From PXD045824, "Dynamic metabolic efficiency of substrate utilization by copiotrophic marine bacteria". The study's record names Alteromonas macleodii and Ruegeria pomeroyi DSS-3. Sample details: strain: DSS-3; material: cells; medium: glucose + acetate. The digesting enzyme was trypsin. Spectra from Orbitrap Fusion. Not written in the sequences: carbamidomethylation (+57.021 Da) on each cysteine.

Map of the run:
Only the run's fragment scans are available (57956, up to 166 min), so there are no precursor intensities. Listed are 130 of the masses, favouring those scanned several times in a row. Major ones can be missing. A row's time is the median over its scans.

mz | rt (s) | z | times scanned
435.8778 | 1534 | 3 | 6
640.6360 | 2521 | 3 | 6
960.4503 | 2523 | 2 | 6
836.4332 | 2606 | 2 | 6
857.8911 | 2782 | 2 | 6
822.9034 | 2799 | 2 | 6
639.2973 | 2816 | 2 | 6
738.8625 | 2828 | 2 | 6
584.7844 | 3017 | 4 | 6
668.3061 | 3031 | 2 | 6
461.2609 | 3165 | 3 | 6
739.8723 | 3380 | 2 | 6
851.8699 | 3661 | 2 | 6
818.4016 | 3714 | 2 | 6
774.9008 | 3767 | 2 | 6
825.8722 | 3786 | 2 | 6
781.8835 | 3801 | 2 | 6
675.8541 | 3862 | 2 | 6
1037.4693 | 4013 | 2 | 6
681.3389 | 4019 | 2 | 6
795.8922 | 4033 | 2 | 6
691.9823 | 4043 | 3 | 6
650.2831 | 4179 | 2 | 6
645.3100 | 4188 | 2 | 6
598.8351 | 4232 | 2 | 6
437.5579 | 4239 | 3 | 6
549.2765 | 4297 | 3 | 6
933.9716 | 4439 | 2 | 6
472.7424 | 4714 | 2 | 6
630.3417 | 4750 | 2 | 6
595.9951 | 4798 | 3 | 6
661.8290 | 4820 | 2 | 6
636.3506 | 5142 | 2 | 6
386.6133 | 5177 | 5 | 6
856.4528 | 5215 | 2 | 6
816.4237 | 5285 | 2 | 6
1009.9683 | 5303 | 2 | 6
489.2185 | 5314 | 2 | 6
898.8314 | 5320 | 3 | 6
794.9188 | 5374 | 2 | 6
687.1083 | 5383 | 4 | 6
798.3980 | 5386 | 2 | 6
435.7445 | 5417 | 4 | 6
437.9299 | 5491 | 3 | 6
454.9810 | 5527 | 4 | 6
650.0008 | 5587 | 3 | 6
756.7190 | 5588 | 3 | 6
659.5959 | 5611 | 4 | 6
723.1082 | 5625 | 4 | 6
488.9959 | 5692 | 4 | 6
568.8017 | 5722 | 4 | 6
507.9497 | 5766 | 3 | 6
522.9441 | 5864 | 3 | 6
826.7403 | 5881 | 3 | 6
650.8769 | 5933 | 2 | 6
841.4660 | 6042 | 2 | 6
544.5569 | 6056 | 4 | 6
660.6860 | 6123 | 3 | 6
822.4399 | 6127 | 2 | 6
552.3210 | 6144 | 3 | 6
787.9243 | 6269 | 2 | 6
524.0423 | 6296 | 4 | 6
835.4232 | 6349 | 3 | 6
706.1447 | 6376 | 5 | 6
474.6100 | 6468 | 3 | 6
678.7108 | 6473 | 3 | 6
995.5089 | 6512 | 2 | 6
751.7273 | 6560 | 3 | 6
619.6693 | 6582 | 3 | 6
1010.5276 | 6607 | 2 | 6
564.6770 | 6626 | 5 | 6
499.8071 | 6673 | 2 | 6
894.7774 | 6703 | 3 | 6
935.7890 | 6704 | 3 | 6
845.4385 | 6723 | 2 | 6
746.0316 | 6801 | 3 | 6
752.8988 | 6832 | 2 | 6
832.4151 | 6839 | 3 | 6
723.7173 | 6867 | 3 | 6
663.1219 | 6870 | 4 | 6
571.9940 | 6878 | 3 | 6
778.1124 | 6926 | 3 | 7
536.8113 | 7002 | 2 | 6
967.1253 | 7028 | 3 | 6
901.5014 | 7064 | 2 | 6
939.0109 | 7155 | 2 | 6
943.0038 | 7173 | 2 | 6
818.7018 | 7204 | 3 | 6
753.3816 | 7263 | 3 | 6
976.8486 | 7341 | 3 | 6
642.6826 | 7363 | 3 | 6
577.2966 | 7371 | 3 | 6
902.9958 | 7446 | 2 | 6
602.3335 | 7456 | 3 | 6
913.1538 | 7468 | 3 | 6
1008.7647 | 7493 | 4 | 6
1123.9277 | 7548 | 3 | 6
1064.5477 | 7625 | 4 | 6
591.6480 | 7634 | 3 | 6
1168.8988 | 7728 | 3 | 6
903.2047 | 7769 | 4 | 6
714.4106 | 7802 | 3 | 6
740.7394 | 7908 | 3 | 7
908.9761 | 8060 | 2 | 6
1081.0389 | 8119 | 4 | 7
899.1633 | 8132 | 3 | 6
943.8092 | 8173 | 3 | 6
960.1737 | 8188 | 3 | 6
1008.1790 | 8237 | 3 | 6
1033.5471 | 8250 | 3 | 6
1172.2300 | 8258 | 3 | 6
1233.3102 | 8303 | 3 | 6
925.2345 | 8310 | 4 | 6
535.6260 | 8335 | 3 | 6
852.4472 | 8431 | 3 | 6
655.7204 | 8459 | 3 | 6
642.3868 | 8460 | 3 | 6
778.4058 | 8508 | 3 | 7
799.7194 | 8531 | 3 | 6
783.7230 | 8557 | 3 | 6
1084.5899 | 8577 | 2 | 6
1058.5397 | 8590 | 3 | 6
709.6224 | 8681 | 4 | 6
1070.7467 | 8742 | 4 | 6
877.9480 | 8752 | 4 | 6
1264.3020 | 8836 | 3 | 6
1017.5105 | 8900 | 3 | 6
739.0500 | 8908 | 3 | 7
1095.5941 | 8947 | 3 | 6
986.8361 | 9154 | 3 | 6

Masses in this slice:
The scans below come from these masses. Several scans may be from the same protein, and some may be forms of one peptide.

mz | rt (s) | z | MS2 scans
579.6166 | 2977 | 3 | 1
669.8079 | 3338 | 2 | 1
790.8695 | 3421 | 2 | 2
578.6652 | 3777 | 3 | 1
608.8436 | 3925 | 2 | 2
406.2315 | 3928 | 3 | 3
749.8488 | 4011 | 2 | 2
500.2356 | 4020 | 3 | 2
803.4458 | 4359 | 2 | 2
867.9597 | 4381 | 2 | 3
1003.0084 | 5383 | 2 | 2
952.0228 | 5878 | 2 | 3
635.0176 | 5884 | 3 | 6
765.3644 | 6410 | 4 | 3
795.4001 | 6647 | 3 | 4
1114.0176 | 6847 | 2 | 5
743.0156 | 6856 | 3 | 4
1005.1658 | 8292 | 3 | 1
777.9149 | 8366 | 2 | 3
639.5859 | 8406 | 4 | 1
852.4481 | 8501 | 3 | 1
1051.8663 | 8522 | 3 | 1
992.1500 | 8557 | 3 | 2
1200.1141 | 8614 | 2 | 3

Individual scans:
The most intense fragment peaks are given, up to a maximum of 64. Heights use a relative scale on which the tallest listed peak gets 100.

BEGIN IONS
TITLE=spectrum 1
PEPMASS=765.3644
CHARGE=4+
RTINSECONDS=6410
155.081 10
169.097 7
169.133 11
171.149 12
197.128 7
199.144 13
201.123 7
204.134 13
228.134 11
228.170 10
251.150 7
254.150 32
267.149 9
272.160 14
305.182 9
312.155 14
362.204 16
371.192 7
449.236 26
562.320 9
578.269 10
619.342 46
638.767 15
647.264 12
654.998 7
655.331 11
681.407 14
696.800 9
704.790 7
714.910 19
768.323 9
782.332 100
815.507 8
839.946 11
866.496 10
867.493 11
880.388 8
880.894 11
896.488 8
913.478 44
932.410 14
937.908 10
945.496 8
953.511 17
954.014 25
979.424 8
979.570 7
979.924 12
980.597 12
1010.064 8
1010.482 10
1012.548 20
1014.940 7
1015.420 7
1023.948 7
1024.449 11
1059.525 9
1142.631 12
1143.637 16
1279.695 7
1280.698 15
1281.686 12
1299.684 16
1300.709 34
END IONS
Possible identities: {"GVMPMHCSANHAVGNPVDTAVFFGLSGTGK": 0.90}
Annotation: 169.133 int PV-CO; 197.128 int PV; 201.123 int LS; 204.134 y2; 228.134 int AVG; 254.150 int TAV-H2O; 272.160 int TAV; 305.182 y3; 312.155 int PVD; 362.204 y4; 449.236 y5; 562.320 y6; 619.342 y7; 647.264 b12 2+; 696.800 b13 2+; 782.332 b15 2+; 880.388 b17 2+; 880.894 b17 2+ isotope; 913.478 y9; 937.908 b18 2+; 979.424 b19-H2O 2+; 979.924 b19-NH3 2+; 1012.548 y10; 1014.940 b20-H2O 2+; 1023.948 b20 2+; 1024.449 b20 2+ isotope

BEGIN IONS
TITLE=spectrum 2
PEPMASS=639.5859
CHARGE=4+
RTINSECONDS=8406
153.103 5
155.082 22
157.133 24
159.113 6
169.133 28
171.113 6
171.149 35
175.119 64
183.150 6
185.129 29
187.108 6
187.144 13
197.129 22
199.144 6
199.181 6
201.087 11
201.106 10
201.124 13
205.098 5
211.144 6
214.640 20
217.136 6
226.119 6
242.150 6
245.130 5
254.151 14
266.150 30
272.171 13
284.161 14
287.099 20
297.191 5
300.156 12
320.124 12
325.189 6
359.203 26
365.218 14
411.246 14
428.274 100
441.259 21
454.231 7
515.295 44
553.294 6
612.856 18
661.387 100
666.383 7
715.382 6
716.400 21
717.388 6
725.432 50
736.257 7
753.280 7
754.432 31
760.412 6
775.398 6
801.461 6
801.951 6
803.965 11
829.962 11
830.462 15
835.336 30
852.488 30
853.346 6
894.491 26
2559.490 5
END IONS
Possible identities: {"DGNFGFDVPVSVPGVAEVLLDPRR": 0.90}
Annotation: 155.082 int PG; 159.113 int VS-CO; 169.133 int VP-CO; 171.113 int VA; 175.119 y1; 187.108 int VS; 197.129 int VP; 201.087 int AE; 205.098 int FG; 214.640 y3 2+; 254.151 int VPG; 266.150 int PVS-H2O; 284.161 int PVS; 287.099 b3; 300.156 int VAE; 320.124 int GFD; 325.189 int PGVA; 411.246 y3-NH3; 428.274 y3; 441.259 y12 3+; 454.231 int PGVAE; 553.294 int PGVAEV; 612.856 y11 2+; 661.387 y12 2+; 736.257 b7-NH3; 753.280 b7; 754.432 y14 2+; 803.965 y15 2+; 835.336 b8-NH3; 852.488 y16 2+

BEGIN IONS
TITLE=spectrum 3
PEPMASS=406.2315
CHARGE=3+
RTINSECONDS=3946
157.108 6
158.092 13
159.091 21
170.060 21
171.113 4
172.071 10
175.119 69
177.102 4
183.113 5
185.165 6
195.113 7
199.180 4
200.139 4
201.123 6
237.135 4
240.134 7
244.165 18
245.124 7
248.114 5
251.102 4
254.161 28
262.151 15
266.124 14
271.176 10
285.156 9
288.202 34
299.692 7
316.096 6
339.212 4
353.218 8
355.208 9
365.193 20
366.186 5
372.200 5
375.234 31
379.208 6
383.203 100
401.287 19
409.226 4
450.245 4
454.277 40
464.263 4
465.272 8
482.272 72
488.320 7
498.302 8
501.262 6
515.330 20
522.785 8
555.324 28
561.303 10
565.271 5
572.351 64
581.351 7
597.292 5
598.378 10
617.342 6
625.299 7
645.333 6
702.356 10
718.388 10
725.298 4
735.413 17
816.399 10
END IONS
Possible identities: {"RPEVYGNLLR": 0.99}
Annotation: 157.108 y1-H2O; 158.092 y1-NH3; 172.071 int GN; 175.119 y1; 237.135 b2-NH3; 254.161 b2; 271.176 y2-NH3; 285.156 int GNL; 288.202 y2; 355.208 a3; 365.193 b3-H2O; 383.203 b3; 401.287 y3; 454.277 a4; 464.263 b4-H2O; 482.272 b4; 498.302 y4-NH3; 515.330 y4; 555.324 y5-NH3; 572.351 y5; 617.342 a5; 645.333 b5; 702.356 b6; 718.388 y6-NH3; 735.413 y6; 816.399 b7
Probable co-eluting peptide: GAHLADCLLSR, charge 3, m/z 404.88; its peaks: 262.151 y2; 266.124 b3; 375.234 y3; 379.208 b4; 450.245 b5; 488.320 y4; 565.271 b6; 725.298 b7

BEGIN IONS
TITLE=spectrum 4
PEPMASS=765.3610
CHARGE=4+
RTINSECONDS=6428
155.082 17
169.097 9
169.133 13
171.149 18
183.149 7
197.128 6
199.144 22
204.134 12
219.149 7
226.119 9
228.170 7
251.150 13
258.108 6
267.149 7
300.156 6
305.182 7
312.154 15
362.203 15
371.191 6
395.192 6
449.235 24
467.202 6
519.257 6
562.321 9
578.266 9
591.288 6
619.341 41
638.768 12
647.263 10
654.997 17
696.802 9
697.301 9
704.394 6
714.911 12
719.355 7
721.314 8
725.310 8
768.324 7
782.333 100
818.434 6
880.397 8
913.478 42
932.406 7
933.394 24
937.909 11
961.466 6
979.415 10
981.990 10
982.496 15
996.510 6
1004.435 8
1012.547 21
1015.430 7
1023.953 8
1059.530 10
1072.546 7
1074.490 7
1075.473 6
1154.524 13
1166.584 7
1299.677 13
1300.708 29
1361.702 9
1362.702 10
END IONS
Same precursor as scan 1 and at about the same time. Recurring here: scan 1's y2, y3, y4, y5, y6, y7, y9 and y10.
Possible identities: {"GVMPMHCSANHAVGNPVDTAVFFGLSGTGK": 0.90}
Annotation: 169.133 int PV-CO; 197.128 int PV; 204.134 y2; 305.182 y3; 312.154 int PVD; 362.203 y4; 449.235 y5; 562.321 y6; 619.341 y7; 647.263 b12 2+; 696.802 b13 2+; 697.301 b13 2+ isotope; 725.310 b14 2+; 782.333 b15 2+; 880.397 b17 2+; 913.478 y9; 937.909 b18 2+; 1012.547 y10; 1015.430 b20-NH3 2+; 1023.953 b20 2+

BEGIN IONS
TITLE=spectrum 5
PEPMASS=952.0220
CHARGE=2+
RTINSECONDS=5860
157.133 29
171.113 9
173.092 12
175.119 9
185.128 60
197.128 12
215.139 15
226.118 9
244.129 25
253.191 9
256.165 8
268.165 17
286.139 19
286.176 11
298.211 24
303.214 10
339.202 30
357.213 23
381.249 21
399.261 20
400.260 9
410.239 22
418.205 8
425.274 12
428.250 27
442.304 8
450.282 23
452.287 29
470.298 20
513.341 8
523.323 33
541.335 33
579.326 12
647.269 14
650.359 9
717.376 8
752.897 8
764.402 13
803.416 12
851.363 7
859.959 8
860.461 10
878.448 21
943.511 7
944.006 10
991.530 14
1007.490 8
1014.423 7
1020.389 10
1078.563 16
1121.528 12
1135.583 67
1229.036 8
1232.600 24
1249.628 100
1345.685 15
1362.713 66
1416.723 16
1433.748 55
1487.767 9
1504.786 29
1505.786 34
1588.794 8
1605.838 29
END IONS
Possible identities: {"ALLTAALNGSLNNAEFRK": 0.99}
Annotation: 157.133 a2; 173.092 int TA; 185.128 b2; 197.128 int LT-H2O; 215.139 int LT; 226.118 int TAA-H2O; 244.129 int TAA; 256.165 int AAL; 268.165 int LTA-H2O; 286.176 int LTA; 298.211 b3; 303.214 y2; 357.213 int LTAA; 381.249 b4-H2O; 399.261 b4; 442.304 a5; 450.282 y3; 452.287 b5-H2O; 470.298 b5; 513.341 a6; 523.323 b6-H2O; 541.335 b6; 579.326 y4; 650.359 y5; 717.376 y13 2+; 752.897 y14 2+; 764.402 y6; 803.416 y15 2+; 859.959 y16 2+; 860.461 y16 2+ isotope; 878.448 y7; 943.511 p-NH3 2+; 944.006 p-NH3 2+ isotope; 991.530 y8; 1078.563 y9; 1135.583 y10; 1232.600 y11-NH3; 1249.628 y11; 1345.685 y12-NH3; 1362.713 y12; 1416.723 y13-NH3; 1433.748 y13; 1487.767 y14-NH3; 1504.786 y14; 1505.786 y14 isotope; 1588.794 y15-NH3; 1605.838 y15

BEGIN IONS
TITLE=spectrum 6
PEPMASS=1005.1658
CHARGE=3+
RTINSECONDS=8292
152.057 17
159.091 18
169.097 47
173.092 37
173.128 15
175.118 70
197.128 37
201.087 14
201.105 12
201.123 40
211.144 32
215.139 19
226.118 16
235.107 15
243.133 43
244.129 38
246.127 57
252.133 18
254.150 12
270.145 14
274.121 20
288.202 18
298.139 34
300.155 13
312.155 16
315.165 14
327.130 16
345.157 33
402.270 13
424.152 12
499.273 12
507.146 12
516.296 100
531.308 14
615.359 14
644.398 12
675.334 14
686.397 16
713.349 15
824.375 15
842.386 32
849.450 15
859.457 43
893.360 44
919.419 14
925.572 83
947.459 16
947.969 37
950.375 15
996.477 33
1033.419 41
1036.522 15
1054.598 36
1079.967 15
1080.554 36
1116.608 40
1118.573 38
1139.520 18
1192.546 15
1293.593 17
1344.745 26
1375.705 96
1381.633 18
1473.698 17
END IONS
Possible identities: {"LEDQGIEGLGNVYYNFM[+15.9949]EPALIEAALK": 0.90}
Annotation: 215.139 a2; 243.133 b2; 402.270 y4; 531.308 y5; 644.398 y6; 824.375 b8-H2O; 842.386 b8; 925.572 y9; 1054.598 y10

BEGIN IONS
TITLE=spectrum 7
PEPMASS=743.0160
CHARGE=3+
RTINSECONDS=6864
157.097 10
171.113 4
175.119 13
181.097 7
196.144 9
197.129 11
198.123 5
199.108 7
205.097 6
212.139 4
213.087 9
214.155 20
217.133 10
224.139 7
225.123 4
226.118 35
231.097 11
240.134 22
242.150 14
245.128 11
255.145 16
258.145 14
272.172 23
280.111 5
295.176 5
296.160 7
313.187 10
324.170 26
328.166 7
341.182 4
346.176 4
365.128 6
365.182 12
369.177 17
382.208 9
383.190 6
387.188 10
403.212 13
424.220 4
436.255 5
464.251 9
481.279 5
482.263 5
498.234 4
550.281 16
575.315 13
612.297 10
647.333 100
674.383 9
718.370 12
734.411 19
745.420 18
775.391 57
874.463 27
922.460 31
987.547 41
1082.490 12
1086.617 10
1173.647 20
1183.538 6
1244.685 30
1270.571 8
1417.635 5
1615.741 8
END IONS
Possible identities: {"GVTEPQPTFSTCFGAPFMPR": 0.99}
Annotation: 157.097 b2; 171.113 int PT-CO; 175.119 y1; 181.097 int PT-H2O; 198.123 int PQ-CO; 199.108 int PT; 205.097 int FG; 213.087 int TE-H2O; 217.133 int PF-CO; 226.118 int PQ; 231.097 int TE; 240.134 b3-H2O; 245.128 int PF; 255.145 y2-NH3; 258.145 b3; 272.172 y2; 324.170 y5 2+; 328.166 int PTF-H2O; 346.176 int PTF; 365.128 int CFG; 369.177 b4-H2O; 387.188 b4; 403.212 y3; 424.220 int PQPT; 550.281 y4; 612.297 b6; 647.333 y5; 718.370 y6; 775.391 y7; 922.460 y8; 1082.490 y9; 1183.538 y10; 1270.571 y11; 1417.635 y12; 1615.741 y14

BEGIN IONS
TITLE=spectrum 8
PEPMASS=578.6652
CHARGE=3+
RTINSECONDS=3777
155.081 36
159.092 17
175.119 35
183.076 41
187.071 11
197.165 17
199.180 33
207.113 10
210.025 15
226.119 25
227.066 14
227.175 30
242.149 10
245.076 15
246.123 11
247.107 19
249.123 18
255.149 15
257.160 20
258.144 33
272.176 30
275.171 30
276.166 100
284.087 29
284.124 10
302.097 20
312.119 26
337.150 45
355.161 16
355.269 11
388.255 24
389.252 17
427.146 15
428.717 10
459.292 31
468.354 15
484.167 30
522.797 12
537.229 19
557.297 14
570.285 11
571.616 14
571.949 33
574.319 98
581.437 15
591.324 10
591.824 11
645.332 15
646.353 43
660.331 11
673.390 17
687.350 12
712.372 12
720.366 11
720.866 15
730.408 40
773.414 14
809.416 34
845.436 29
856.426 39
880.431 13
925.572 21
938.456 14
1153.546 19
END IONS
Possible identities: {"KLILIGGTEYAGENKK": 0.90}
Annotation: 355.269 b3; 389.252 y3; 468.354 b4; 581.437 b5; 646.353 y6; 809.416 y7; 925.572 b9; 938.456 y8; 1153.546 y11

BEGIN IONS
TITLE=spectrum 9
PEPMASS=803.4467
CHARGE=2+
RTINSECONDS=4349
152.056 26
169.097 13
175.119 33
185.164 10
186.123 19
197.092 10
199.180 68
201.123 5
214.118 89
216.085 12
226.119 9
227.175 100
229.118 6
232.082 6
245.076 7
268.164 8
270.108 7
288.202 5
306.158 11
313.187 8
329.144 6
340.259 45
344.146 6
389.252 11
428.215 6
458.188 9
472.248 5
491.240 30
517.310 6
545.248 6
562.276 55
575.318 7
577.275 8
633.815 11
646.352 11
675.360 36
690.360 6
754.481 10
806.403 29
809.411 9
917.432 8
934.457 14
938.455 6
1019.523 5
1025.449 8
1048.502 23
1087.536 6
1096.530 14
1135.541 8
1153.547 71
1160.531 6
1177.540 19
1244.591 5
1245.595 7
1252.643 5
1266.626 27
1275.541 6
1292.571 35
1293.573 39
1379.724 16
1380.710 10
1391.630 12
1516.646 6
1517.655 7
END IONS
Compared with scan 8, this peptide measures about 128.09 Da lighter. Recurring here: scan 8's y3, y6, y7, y8 and y11. Moved by the same mass: that scan's b3 to 227.175 (b2 here), b4 to 340.259 (b3 here).
Possible identities: {"LILIGGTEYAGENKK": 0.99}
Annotation: 199.180 a2; 227.175 b2; 340.259 b3; 389.252 y3; 575.318 y5; 577.275 y11 2+; 633.815 y12 2+; 646.352 y6; 690.360 y13 2+; 809.411 y7; 938.455 y8; 1096.530 y10; 1135.541 y11-H2O; 1153.547 y11; 1266.626 y12; 1379.724 y13
Probable co-eluting peptide: VNVDENQMIAGQMR, charge 2, m/z 802.88; its peaks: 175.119 y1; 214.118 b2; 306.158 y2; 313.187 b3; 428.215 b4; 491.240 y4; 562.276 y5; 675.360 y6; 806.403 y7; 934.457 y8; 1048.502 y9; 1177.540 y10; 1292.571 y11; 1391.630 y12

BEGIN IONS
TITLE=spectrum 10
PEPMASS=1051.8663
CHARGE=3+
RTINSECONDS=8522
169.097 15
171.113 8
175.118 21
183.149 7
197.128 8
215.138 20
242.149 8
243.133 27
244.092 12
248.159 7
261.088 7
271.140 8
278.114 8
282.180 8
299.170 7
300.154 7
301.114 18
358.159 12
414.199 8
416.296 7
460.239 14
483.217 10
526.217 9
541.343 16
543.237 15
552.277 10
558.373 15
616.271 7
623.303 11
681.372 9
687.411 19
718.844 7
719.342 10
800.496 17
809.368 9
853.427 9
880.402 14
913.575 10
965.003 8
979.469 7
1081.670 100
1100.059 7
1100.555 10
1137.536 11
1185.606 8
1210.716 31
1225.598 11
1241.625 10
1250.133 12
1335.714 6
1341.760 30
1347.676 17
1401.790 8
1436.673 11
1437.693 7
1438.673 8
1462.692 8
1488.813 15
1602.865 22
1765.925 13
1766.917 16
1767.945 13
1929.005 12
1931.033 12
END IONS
Possible identities: {"LEDQGIEGLGNVYYNFMEPALIEAALKR": 0.99}
Annotation: 169.097 int PA; 171.113 int GI; 175.118 y1; 215.138 a2; 243.133 b2; 244.092 int DQ; 261.088 int ME; 271.140 int GNV; 278.114 int YN; 282.180 int PAL; 299.170 int QGI; 300.154 int GIE; 301.114 int DQG; 358.159 b3; 414.199 int DQGI; 416.296 y3; 526.217 b5-NH3; 541.343 y10 2+; 543.237 b5; 558.373 y5; 687.411 y6; 800.496 y7; 913.575 y8; 965.003 y16 2+; 1081.670 y10; 1100.059 y19 2+; 1100.555 y19 2+ isotope; 1210.716 y11; 1225.598 b12; 1341.760 y12; 1488.813 y13; 1602.865 y14; 1765.925 y15; 1766.917 y15 isotope; 1929.005 y16

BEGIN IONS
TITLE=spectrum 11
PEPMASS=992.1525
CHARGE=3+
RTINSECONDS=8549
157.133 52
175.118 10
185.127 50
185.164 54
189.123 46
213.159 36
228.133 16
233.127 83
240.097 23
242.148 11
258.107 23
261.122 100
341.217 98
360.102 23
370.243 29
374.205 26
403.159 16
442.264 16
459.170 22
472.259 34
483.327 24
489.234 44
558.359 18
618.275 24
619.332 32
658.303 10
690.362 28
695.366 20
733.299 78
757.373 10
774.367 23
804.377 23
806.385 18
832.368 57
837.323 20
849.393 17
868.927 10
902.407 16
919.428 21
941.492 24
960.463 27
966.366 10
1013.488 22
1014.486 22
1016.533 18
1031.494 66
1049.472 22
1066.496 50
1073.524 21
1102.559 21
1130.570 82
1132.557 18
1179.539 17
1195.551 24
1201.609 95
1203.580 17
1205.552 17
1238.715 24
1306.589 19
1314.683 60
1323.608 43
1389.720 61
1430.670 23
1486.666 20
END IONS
Possible identities: {"LVQMFADNFEQYVPYIDEDVKAVAIG": 0.99}
Annotation: 185.164 a2; 189.123 y2; 213.159 b2; 242.148 y3-H2O; 341.217 b3; 360.102 int DED; 370.243 int KAVA; 374.205 int PYI; 459.170 int DEDV; 472.259 b4; 489.234 int PYID; 558.359 y6; 618.275 int PYIDE; 619.332 b5; 690.362 b6; 695.366 y13 2+; 733.299 int PYIDED; 902.407 b8-NH3; 919.428 b8; 1016.533 y10; 1049.472 b9-NH3; 1066.496 b9; 1195.551 b10; 1306.589 b11-NH3; 1323.608 b11; 1389.720 y13; 1486.666 b12

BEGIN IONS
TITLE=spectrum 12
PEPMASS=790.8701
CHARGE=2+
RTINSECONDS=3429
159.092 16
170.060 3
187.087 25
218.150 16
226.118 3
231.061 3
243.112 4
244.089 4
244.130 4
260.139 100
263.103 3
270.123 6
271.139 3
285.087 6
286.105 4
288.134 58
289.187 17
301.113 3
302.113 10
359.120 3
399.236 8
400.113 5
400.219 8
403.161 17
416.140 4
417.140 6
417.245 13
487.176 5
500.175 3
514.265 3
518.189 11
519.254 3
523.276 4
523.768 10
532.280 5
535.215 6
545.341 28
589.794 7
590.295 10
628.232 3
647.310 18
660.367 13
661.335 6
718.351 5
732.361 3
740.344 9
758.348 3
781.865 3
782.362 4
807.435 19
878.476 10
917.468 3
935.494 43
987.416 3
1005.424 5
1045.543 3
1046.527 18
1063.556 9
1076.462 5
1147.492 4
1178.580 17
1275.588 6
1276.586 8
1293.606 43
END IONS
Possible identities: {"TWDDQGAFDKQAAK": 0.99}
Annotation: 159.092 imm W; 218.150 y2; 231.061 int DD; 244.130 int DK; 260.139 a2; 263.103 int FD; 270.123 b2-H2O; 271.139 int QAA; 288.134 b2; 289.187 y3; 301.113 int DQG; 302.113 int WD; 359.120 int DDQ; 399.236 y4-H2O; 400.219 y4-NH3; 403.161 b3; 416.140 int DDQG; 417.140 int WDD; 417.245 y4; 500.175 b4-H2O; 518.189 b4; 519.254 int FDKQ; 523.276 y10-H2O 2+; 523.768 y10-NH3 2+; 532.280 y10 2+; 545.341 y5; 589.794 y11 2+; 590.295 y11 2+ isotope; 628.232 b5-H2O; 647.310 y12 2+; 660.367 y6; 740.344 y13 2+; 781.865 p-H2O 2+; 782.362 p-NH3 2+; 807.435 y7; 878.476 y8; 935.494 y9; 1045.543 y10-H2O; 1046.527 y10-NH3; 1063.556 y10; 1178.580 y11; 1275.588 y12-H2O; 1276.586 y12-NH3; 1293.606 y12

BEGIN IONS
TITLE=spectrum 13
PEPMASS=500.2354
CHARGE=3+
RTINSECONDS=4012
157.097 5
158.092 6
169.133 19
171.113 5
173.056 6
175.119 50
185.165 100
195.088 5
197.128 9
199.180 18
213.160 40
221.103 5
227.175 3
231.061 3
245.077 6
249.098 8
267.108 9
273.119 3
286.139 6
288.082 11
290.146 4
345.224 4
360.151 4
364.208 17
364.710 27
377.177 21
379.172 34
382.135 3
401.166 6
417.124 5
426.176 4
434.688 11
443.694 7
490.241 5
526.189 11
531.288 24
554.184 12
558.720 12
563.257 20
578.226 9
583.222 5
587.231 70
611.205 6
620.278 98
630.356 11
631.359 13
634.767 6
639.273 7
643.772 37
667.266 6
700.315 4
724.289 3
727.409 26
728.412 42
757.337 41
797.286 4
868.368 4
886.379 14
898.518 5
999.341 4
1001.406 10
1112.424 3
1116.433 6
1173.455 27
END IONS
Possible identities: {"VLIGDDEHGWSDR": 0.99}
Annotation: 158.092 y1-NH3; 171.113 int IG; 173.056 int GD; 175.119 y1; 185.165 a2; 195.088 int HG; 199.180 int LI-CO; 213.160 b2; 227.175 int LI; 231.061 int DD; 245.077 int DE; 249.098 int EH-H2O; 267.108 int EH; 273.119 y2-NH3; 286.139 int IGD; 288.082 int GDD; 290.146 y2; 360.151 y3-NH3; 377.177 y3; 379.172 y6 2+; 382.135 int DEH; 401.166 int IGDD; 417.124 int GDDE; 434.688 y7-H2O 2+; 443.694 y7 2+; 558.720 y9 2+; 563.257 y4; 578.226 y10-H2O 2+; 587.231 y10 2+; 620.278 y5; 634.767 y11-H2O 2+; 643.772 y11 2+; 700.315 y12 2+; 757.337 y6; 868.368 y7-H2O; 886.379 y7; 1001.406 y8; 1116.433 y9; 1173.455 y10
Probable co-eluting peptide: VGLPVGEVAR, charge 2, m/z 498.80; its peaks: 157.097 b2; 345.224 y3; 531.288 y5; 630.356 y6; 727.409 y7

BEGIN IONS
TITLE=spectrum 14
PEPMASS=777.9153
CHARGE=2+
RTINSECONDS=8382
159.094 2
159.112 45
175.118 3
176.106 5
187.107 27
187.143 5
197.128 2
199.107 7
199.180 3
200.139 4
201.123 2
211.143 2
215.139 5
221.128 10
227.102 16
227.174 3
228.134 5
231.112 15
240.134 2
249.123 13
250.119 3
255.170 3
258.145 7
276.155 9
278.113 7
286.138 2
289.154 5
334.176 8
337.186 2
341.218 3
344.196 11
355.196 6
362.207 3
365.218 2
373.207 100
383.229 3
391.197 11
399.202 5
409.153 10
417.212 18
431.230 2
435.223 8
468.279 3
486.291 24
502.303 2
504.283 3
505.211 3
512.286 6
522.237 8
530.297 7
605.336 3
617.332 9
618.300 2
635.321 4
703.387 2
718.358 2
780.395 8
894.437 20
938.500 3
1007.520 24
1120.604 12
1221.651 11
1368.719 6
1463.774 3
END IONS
Possible identities: {"SVFTLLNYMLPEK": 0.99}
Annotation: 159.112 a2; 187.107 b2; 187.143 int TL-CO; 197.128 int TL-H2O; 199.107 int PE-CO; 199.180 int LL-CO; 200.139 int LN-CO; 211.143 int LP; 215.139 int TL; 221.128 int FT-CO; 227.102 int PE; 227.174 int LL; 228.134 int LN; 231.112 int FT-H2O; 249.123 int FT; 250.119 int NY-CO; 258.145 y2-H2O; 276.155 y2; 278.113 int NY; 334.176 b3; 341.218 int LLN; 344.196 int FTL-H2O; 355.196 y3-H2O; 362.207 int FTL; 373.207 y3; 391.197 int LNY; 409.153 int NYM; 417.212 b4-H2O; 435.223 b4; 468.279 y4-H2O; 486.291 y4; 504.283 int LLNY; 522.237 int LNYM; 530.297 b5-H2O; 617.332 y5; 780.395 y6; 894.437 y7; 938.500 b8; 1007.520 y8; 1120.604 y9; 1221.651 y10; 1368.719 y11

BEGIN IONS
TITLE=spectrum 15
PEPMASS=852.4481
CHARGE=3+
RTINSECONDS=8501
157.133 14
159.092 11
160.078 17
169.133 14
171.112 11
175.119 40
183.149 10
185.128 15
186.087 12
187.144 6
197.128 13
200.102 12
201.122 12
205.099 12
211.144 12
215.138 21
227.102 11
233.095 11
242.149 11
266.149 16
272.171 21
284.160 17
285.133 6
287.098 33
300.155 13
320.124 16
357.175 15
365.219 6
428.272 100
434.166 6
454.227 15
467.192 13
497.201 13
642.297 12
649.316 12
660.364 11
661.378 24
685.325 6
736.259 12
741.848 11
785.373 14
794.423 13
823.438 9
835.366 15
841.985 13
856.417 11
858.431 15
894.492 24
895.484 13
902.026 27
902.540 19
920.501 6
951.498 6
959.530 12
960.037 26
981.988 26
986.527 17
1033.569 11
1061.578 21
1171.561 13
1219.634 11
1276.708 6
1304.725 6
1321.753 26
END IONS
The same neutral mass as scan 2, in a different charge state, but 2 min later. Shared peaks include that scan's b3, y1, y3 and y12 2+.
Possible identities: {"DGNFGFDVPVSVPGVAEVLLDPRR": 0.90}
Annotation: 175.119 y1; 266.149 int PVS-H2O; 284.160 int PVS; 287.098 b3; 300.155 int VAE; 320.124 int GFD; 357.175 int GVAE; 428.272 y3; 434.166 b4; 454.227 int PGVAE; 467.192 int FGFD; 661.378 y12 2+; 736.259 b7-NH3; 902.026 y17 2+; 959.530 y18 2+; 960.037 y18 2+ isotope; 1061.578 y20 2+; 1304.725 y12-NH3; 1321.753 y12

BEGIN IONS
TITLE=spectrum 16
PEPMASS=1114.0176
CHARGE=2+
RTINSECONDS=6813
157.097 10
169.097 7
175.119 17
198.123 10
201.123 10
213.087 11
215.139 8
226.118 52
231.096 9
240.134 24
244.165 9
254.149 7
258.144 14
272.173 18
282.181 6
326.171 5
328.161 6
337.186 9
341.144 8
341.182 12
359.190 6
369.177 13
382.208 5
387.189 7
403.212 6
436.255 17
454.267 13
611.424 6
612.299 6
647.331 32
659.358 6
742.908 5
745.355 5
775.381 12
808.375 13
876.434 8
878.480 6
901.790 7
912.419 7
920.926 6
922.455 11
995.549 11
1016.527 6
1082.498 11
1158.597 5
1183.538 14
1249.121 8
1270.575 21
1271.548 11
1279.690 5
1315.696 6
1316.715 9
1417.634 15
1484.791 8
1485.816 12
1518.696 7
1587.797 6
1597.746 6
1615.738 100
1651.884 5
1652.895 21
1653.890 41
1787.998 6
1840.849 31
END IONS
Same neutral mass as scan 7, in a different charge state. Recurring here: that scan's y5, y7, y8, y9, y10, y11, y12 and y14.
Possible identities: {"GVTEPQPTFSTCFGAPFMPR": 0.99}
Annotation: 157.097 b2; 169.097 int AP; 175.119 y1; 198.123 int PQ-CO; 201.123 int VT; 213.087 int TE-H2O; 226.118 int PQ; 231.096 int TE; 240.134 b3-H2O; 258.144 b3; 272.173 y2; 359.190 a4; 369.177 b4-H2O; 387.189 b4; 403.212 y3; 612.299 b6; 647.331 y5; 775.381 y7; 808.375 y14 2+; 912.419 y16-NH3 2+; 920.926 y16 2+; 922.455 y8; 1082.498 y9; 1183.538 y10; 1270.575 y11; 1417.634 y12; 1518.696 y13; 1597.746 y14-H2O; 1615.738 y14; 1840.849 y16

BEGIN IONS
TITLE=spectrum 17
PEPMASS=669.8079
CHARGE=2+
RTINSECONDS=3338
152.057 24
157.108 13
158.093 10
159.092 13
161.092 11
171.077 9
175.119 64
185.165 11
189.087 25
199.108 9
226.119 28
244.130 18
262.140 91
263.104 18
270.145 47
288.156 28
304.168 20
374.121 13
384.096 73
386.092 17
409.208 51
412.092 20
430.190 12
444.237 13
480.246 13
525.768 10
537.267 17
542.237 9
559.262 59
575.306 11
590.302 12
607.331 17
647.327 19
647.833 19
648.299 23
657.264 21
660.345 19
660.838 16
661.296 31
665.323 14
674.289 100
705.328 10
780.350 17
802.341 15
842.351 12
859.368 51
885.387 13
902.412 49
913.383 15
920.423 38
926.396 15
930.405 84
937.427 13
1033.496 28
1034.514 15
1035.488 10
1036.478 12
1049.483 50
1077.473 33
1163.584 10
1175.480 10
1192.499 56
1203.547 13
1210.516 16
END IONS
Possible identities: {"RTWDDQGAFDK": 0.99}
Annotation: 159.092 imm W; 244.130 y2-H2O; 262.140 y2; 263.104 int FD; 409.208 y3; 430.190 b7 2+; 444.237 b3; 480.246 y4; 537.267 y5; 542.237 b4-NH3; 559.262 b4; 648.299 y6-NH3; 657.264 b5-NH3; 661.296 p-NH3 2+; 665.323 y6; 674.289 b5; 780.350 y7; 802.341 b6; 859.368 b7; 902.412 a8; 913.383 b8-NH3; 930.405 b8; 1049.483 a9; 1077.473 b9; 1175.480 b10-NH3; 1192.499 b10

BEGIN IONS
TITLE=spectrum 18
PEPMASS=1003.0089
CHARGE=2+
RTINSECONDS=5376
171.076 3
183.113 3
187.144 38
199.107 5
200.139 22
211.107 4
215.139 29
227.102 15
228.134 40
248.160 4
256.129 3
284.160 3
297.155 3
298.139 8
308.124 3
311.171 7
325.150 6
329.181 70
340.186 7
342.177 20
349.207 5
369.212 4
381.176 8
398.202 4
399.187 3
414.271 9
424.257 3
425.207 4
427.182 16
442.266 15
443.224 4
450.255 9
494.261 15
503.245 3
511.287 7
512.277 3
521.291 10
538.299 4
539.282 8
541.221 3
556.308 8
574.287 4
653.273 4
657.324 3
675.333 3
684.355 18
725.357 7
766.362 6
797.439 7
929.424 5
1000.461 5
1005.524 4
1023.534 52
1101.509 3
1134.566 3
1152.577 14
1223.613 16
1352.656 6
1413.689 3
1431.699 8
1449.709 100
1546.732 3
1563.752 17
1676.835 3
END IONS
Possible identities: {"TINLNPEAEPEIYATTTK": 0.99}
Annotation: 187.144 a2; 199.107 int PE-CO; 200.139 int IN-CO; 215.139 b2; 227.102 int PE; 228.134 int IN; 248.160 y2; 298.139 int PEA; 311.171 b3-H2O; 329.181 b3; 340.186 int PEI; 342.177 int NLN; 349.207 y3; 414.271 a4; 424.257 b4-H2O; 427.182 int PEAE; 442.266 b4; 450.255 y4; 521.291 y5; 538.299 b5-H2O; 539.282 b5-NH3; 556.308 b5; 574.287 int PEIYA; 653.273 int PEAEPE; 675.333 int PEIYAT; 684.355 y6; 725.357 y13 2+; 797.439 y7; 1005.524 y9-H2O; 1023.534 y9; 1134.566 y10-H2O; 1152.577 y10; 1223.613 y11; 1352.656 y12; 1431.699 y13-H2O; 1449.709 y13; 1546.732 y14-NH3; 1563.752 y14; 1676.835 y15

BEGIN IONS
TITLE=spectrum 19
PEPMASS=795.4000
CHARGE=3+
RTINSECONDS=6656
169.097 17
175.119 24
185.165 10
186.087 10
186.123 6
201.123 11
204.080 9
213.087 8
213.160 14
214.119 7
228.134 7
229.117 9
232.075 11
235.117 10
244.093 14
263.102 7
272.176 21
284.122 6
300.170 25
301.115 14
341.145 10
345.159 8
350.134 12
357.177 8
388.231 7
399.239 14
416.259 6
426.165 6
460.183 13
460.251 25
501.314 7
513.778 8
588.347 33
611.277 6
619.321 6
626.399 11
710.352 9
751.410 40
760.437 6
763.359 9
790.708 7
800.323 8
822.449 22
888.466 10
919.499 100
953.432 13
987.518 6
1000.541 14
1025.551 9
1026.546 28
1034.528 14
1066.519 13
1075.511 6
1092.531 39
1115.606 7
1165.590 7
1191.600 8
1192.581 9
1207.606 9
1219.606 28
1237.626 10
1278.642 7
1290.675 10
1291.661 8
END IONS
Possible identities: {"GKDYFVQDLVGGADPAYSINVR": 0.99}
Annotation: 169.097 b2-NH3; 175.119 y1; 185.165 int LV-CO; 186.087 int GGA; 186.123 b2; 201.123 int SI; 213.087 int DP; 213.160 int LV; 214.119 int NV; 228.134 int VQ; 229.117 int DL; 244.093 int QD; 284.122 b3-NH3; 301.115 int GGAD; 341.145 int GADP; 357.177 int QDL; 388.231 y3; 426.165 int DYF; 460.251 y8 2+; 501.314 y4; 588.347 y5; 611.277 b5; 710.352 b6; 751.410 y6; 822.449 y7; 919.499 y8; 953.432 b8; 1034.528 y9; 1066.519 b9; 1165.590 b10; 1219.606 y12

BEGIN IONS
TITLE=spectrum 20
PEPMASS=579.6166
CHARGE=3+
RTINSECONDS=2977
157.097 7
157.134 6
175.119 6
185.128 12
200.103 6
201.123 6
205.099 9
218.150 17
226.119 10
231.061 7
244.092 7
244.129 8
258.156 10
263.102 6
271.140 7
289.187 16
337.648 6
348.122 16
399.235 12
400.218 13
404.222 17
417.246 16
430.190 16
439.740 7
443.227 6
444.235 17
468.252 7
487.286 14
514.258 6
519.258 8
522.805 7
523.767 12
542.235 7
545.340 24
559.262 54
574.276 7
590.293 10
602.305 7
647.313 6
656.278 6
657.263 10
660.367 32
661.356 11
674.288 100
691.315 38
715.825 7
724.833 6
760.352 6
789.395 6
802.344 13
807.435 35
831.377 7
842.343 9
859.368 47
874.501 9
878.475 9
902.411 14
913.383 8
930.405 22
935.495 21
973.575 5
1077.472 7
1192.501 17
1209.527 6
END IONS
Against scan 12, the neutral mass is about 156.10 Da heavier. The peaks in common include that scan's y3, y4, y5, y6, y7, y8, y9 and y12 2+. Moved by the same mass: that scan's b2 to 444.235 (b3 here), b3 to 559.262 (b4 here), b4 to 674.288 (b5 here).
Possible identities: {"RTWDDQGAFDKQAAK": 0.99}
Annotation: 200.103 int QA; 201.123 y2-NH3; 218.150 y2; 231.061 int DD; 244.092 int DQ; 244.129 int DK; 258.156 b2; 263.102 int FD; 271.140 int QAA; 289.187 y3; 337.648 b5 2+; 399.235 y4-H2O; 400.218 y4-NH3; 404.222 y7 2+; 417.246 y4; 430.190 b7 2+; 439.740 y8 2+; 443.227 int DKQA; 444.235 b3; 468.252 y9 2+; 519.258 int FDKQ; 523.767 y10-NH3 2+; 542.235 b4-NH3; 545.340 y5; 559.262 b4; 647.313 y12 2+; 656.278 b5-H2O; 657.263 b5-NH3; 660.367 y6; 674.288 b5; 715.825 b12-H2O 2+; 724.833 b12 2+; 760.352 b13 2+; 802.344 b6; 807.435 y7; 831.377 a7; 842.343 b7-NH3; 859.368 b7; 878.475 y8; 902.411 a8; 913.383 b8-NH3; 930.405 b8; 935.495 y9; 1077.472 b9; 1192.501 b10

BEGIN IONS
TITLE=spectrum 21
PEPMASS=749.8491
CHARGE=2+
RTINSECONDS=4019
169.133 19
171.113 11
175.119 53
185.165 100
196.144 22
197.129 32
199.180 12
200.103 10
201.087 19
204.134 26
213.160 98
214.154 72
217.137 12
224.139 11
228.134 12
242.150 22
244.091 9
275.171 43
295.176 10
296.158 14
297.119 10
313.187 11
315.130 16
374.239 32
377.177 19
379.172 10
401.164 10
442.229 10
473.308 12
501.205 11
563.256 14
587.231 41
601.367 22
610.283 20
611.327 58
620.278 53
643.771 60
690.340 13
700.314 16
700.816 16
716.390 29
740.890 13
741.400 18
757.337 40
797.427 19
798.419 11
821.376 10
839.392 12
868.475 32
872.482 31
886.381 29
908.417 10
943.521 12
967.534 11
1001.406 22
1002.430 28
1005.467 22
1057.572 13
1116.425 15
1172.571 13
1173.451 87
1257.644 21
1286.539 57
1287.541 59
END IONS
The same neutral mass as scan 13, at another charge and at about the same time. Recurring here: that scan's y6 2+, y7, y8, y9, y10, y10 2+, y11 2+ and y12 2+.
Possible identities: {"VLIGDDEHGWSDR": 0.99}
Annotation: 171.113 int IG; 175.119 y1; 185.165 a2; 213.160 b2; 377.177 y3; 379.172 y6 2+; 401.164 int IGDD; 501.205 y8 2+; 563.256 y4; 587.231 y10 2+; 620.278 y5; 643.771 y11 2+; 700.314 y12 2+; 700.816 y12 2+ isotope; 757.337 y6; 886.381 y7; 1001.406 y8; 1116.425 y9; 1173.451 y10; 1286.539 y11; 1287.541 y11 isotope
Probable co-eluting peptide: QIAENAGVDGAVVAGK, charge 2, m/z 749.89; its peaks: 204.134 y2; 242.150 b2; 275.171 y3; 313.187 b3; 374.239 y4; 442.229 b4; 473.308 y5; 601.367 y7; 716.390 y8; 872.482 y10; 943.521 y11; 1257.644 y14

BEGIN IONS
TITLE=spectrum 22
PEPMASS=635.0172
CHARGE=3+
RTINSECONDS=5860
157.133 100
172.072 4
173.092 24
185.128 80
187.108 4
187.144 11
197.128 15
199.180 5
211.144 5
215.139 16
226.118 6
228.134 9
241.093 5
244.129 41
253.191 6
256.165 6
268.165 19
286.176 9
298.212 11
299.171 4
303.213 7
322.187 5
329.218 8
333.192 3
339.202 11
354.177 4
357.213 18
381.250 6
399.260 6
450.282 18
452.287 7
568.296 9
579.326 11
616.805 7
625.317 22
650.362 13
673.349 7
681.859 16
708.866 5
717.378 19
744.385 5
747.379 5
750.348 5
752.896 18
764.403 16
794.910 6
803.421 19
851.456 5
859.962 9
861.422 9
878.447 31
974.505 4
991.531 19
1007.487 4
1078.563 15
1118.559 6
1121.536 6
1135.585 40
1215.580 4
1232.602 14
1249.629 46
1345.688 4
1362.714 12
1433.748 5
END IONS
Same neutral mass as scan 5, at another charge and at about the same time. The peaks in common include that scan's y10, y11, y12, y13, y13 2+, y14 2+, y15 2+ and y16 2+.
Possible identities: {"ALLTAALNGSLNNAEFRK": 0.99}
Annotation: 157.133 a2; 172.072 int NG; 173.092 int TA; 185.128 b2; 187.144 int LT-CO; 197.128 int LT-H2O; 215.139 int LT; 226.118 int TAA-H2O; 228.134 int LN; 244.129 int TAA; 256.165 int AAL; 268.165 int LTA-H2O; 286.176 int LTA; 298.212 b3; 299.171 int ALN; 303.213 y2; 357.213 int LTAA; 381.250 b4-H2O; 399.260 b4; 450.282 y3; 452.287 b5-H2O; 568.296 y10 2+; 579.326 y4; 616.805 y11-NH3 2+; 625.317 y11 2+; 650.362 y5; 673.349 y12-NH3 2+; 681.859 y12 2+; 708.866 y13-NH3 2+; 717.378 y13 2+; 744.385 y14-NH3 2+; 747.379 y6-NH3; 752.896 y14 2+; 764.403 y6; 794.910 y15-NH3 2+; 803.421 y15 2+; 851.456 y16-NH3 2+; 859.962 y16 2+; 861.422 y7-NH3; 878.447 y7; 974.505 y8-NH3; 991.531 y8; 1078.563 y9; 1118.559 y10-NH3; 1135.585 y10; 1232.602 y11-NH3; 1249.629 y11; 1345.688 y12-NH3; 1362.714 y12; 1433.748 y13

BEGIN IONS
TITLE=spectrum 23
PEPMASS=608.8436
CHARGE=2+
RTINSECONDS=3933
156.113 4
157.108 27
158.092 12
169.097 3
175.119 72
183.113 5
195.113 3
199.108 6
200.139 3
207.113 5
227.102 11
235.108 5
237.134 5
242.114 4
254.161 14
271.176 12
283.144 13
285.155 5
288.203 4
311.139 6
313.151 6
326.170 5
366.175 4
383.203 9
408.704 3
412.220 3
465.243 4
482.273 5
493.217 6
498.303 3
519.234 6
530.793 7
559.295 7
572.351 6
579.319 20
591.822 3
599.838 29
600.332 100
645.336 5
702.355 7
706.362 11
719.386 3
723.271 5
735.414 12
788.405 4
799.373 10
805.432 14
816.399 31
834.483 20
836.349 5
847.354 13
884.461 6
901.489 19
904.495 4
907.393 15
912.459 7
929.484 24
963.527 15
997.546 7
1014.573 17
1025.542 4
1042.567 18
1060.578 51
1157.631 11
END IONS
The same neutral mass as scan 3, at another charge and at about the same time. The peaks in common include that scan's b4, b5, b6, b7, y1, y2, y5 and y6.
Possible identities: {"RPEVYGNLLR": 0.99}
Annotation: 157.108 y1-H2O; 158.092 y1-NH3; 175.119 y1; 199.108 int PE-CO; 227.102 int PE; 237.134 b2-NH3; 254.161 b2; 271.176 y2-NH3; 285.155 int GNL; 288.203 y2; 326.170 int PEV; 366.175 b3-NH3; 383.203 b3; 408.704 b7 2+; 465.243 b8 2+; 482.273 b4; 498.303 y4-NH3; 530.793 y9 2+; 572.351 y5; 599.838 p-H2O 2+; 600.332 p-NH3 2+; 645.336 b5; 702.355 b6; 735.414 y6; 788.405 a7; 799.373 b7-NH3; 816.399 b7; 834.483 y7; 901.489 a8; 912.459 b8-NH3; 929.484 b8; 963.527 y8; 1014.573 a9; 1025.542 b9-NH3; 1042.567 b9; 1060.578 y9

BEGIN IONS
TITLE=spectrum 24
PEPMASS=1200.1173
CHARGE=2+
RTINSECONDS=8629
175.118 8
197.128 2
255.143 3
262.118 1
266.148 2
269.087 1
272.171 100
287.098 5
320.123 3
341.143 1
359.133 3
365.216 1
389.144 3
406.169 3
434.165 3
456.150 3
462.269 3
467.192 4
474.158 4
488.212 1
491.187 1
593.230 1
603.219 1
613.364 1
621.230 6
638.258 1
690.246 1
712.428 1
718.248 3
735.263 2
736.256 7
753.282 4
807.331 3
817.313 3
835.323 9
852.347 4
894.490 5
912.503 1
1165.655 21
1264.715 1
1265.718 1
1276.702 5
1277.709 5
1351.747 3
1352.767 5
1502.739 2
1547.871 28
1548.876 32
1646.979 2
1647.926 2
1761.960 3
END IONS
Against scan 2, the neutral mass is about 156.09 Da lighter. Recurring here: scan 2's b3, b7 and y1.
Possible identities: {"DGNFGFDVPVSVPGVAEVLLDPR": 0.99}
Annotation: 175.118 y1; 197.128 int VP; 255.143 y2-NH3; 262.118 int NF; 269.087 b3-H2O; 272.171 y2; 287.098 b3; 320.123 int GFD; 406.169 a4; 434.165 b4; 467.192 int FGFD; 474.158 b5-NH3; 491.187 b5; 613.364 y5; 621.230 b6-NH3; 638.258 b6; 712.428 y6; 735.263 b7-H2O; 736.256 b7-NH3; 753.282 b7; 835.323 b8-NH3; 852.347 b8; 894.490 y8-H2O; 912.503 y8; 1165.655 y11; 1264.715 y12; 1265.718 y12 isotope; 1351.747 y13; 1547.871 y15; 1548.876 y15 isotope; 1761.960 y17

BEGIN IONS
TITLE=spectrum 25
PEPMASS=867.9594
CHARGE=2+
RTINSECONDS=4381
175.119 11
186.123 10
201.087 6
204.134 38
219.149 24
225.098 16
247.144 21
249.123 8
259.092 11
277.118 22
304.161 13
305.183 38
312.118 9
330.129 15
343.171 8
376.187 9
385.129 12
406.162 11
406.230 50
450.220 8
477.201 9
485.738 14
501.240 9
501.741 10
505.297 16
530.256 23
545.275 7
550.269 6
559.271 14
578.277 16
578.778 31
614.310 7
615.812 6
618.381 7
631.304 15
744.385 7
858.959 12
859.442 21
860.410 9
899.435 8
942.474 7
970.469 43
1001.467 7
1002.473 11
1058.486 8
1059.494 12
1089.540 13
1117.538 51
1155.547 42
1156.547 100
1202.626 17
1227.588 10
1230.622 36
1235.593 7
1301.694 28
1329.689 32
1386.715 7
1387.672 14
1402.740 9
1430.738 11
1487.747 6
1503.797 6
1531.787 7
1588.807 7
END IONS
Possible identities: {"RGEGTLGNGGAFLVTTGK": 0.99}
Annotation: 186.123 y2-H2O; 204.134 y2; 305.183 y3; 343.171 b3; 406.230 y4; 450.220 b10 2+; 485.738 b11 2+; 501.240 b5; 505.297 y5; 550.269 b12-H2O 2+; 559.271 b12 2+; 615.812 b13 2+; 618.381 y6; 858.959 p-H2O 2+; 859.442 p-NH3 2+; 899.435 b10; 942.474 a11; 970.469 b11; 1089.540 a12; 1117.538 b12; 1202.626 a13; 1230.622 b13; 1301.694 a14; 1329.689 b14; 1402.740 a15; 1430.738 b15; 1503.797 a16; 1531.787 b16; 1588.807 b17

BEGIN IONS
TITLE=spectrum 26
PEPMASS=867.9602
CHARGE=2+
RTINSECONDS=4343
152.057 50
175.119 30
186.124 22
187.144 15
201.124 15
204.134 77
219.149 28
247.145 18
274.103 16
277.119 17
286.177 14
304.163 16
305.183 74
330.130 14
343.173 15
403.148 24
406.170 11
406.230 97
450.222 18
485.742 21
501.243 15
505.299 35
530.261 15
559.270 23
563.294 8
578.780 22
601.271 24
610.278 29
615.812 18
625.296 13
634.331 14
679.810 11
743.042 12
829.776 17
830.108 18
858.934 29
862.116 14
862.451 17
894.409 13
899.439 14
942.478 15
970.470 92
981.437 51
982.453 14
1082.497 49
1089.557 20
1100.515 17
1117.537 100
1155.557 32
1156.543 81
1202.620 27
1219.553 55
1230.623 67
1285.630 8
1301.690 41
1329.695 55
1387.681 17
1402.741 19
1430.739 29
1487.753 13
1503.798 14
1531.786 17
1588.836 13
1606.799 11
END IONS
The same precursor as scan 25. The peaks in common include that scan's b13 2+, b14, b15, b16, y2, y3, y4 and y5.
Possible identities: {"RGEGTLGNGGAFLVTTGK": 0.99}
Annotation: 186.124 y2-H2O; 201.124 int VT; 204.134 y2; 305.183 y3; 343.173 b3; 406.230 y4; 450.222 b10 2+; 485.742 b11 2+; 501.243 b5; 505.299 y5; 559.270 b12 2+; 615.812 b13 2+; 899.439 b10; 942.478 a11; 970.470 b11; 1100.515 b12-NH3; 1117.537 b12; 1202.620 a13; 1230.623 b13; 1301.690 a14; 1329.695 b14; 1402.741 a15; 1430.739 b15; 1503.798 a16; 1531.786 b16
Probable co-eluting peptide: TGDEIHTSMEAGPFSR, charge 2, m/z 867.89; its peaks: 175.119 y1; 274.103 b3; 403.148 b4; 563.294 y5; 634.331 y6; 894.409 y8; 1082.497 y10; 1219.553 y11

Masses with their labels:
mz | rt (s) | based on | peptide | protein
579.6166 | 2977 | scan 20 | RTWDDQGAFDKQAAK | pckA
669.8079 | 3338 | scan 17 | RTWDDQGAFDK | pckA
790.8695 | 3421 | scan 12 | TWDDQGAFDKQAAK | pckA
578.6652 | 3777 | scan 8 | KLILIGGTEYAGENKK | pckA
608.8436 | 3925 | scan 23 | RPEVYGNLLR | pckA
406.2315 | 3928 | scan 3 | RPEVYGNLLR | pckA
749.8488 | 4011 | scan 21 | VLIGDDEHGWSDR | pckA
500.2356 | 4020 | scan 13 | VLIGDDEHGWSDR | pckA
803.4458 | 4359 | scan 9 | LILIGGTEYAGENKK | pckA
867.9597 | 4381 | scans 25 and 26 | RGEGTLGNGGAFLVTTGK | pckA
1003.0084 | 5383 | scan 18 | TINLNPEAEPEIYATTTK | pckA
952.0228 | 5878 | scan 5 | ALLTAALNGSLNNAEFRK | pckA
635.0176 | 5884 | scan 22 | ALLTAALNGSLNNAEFRK | pckA
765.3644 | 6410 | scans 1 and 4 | GVMPMHCSANHAVGNPVDTAVFFGLSGTGK | pckA
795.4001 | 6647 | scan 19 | GKDYFVQDLVGGADPAYSINVR | pckA
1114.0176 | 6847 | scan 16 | GVTEPQPTFSTCFGAPFMPR | pckA
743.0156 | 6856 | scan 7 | GVTEPQPTFSTCFGAPFMPR | pckA
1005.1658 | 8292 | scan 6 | LEDQGIEGLGNVYYNFM[+15.9949]EPALIEAALK | pckA
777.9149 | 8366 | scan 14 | SVFTLLNYMLPEK | pckA
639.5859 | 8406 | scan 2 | DGNFGFDVPVSVPGVAEVLLDPRR | pckA
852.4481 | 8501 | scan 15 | DGNFGFDVPVSVPGVAEVLLDPRR | pckA
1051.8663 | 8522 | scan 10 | LEDQGIEGLGNVYYNFMEPALIEAALKR | pckA
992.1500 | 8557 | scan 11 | LVQMFADNFEQYVPYIDEDVKAVAIG | pckA
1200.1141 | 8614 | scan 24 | DGNFGFDVPVSVPGVAEVLLDPR | pckA

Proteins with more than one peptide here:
- Scans 1, 2, 3, 4, 5, 6, 7, 8, 9, 10, 11, 12, 13, 14, 15, 16, 17, 18, 19, 20, 21, 22, 23, 24, 25 and 26: 19 peptides of Phosphoenolpyruvate carboxykinase (ATP) (pckA, Q5LVJ2). These scans cover residues 12-56, 103-124, 185-243, 253-265, 278-295, 387-416 and 451-532 of its 532 residues.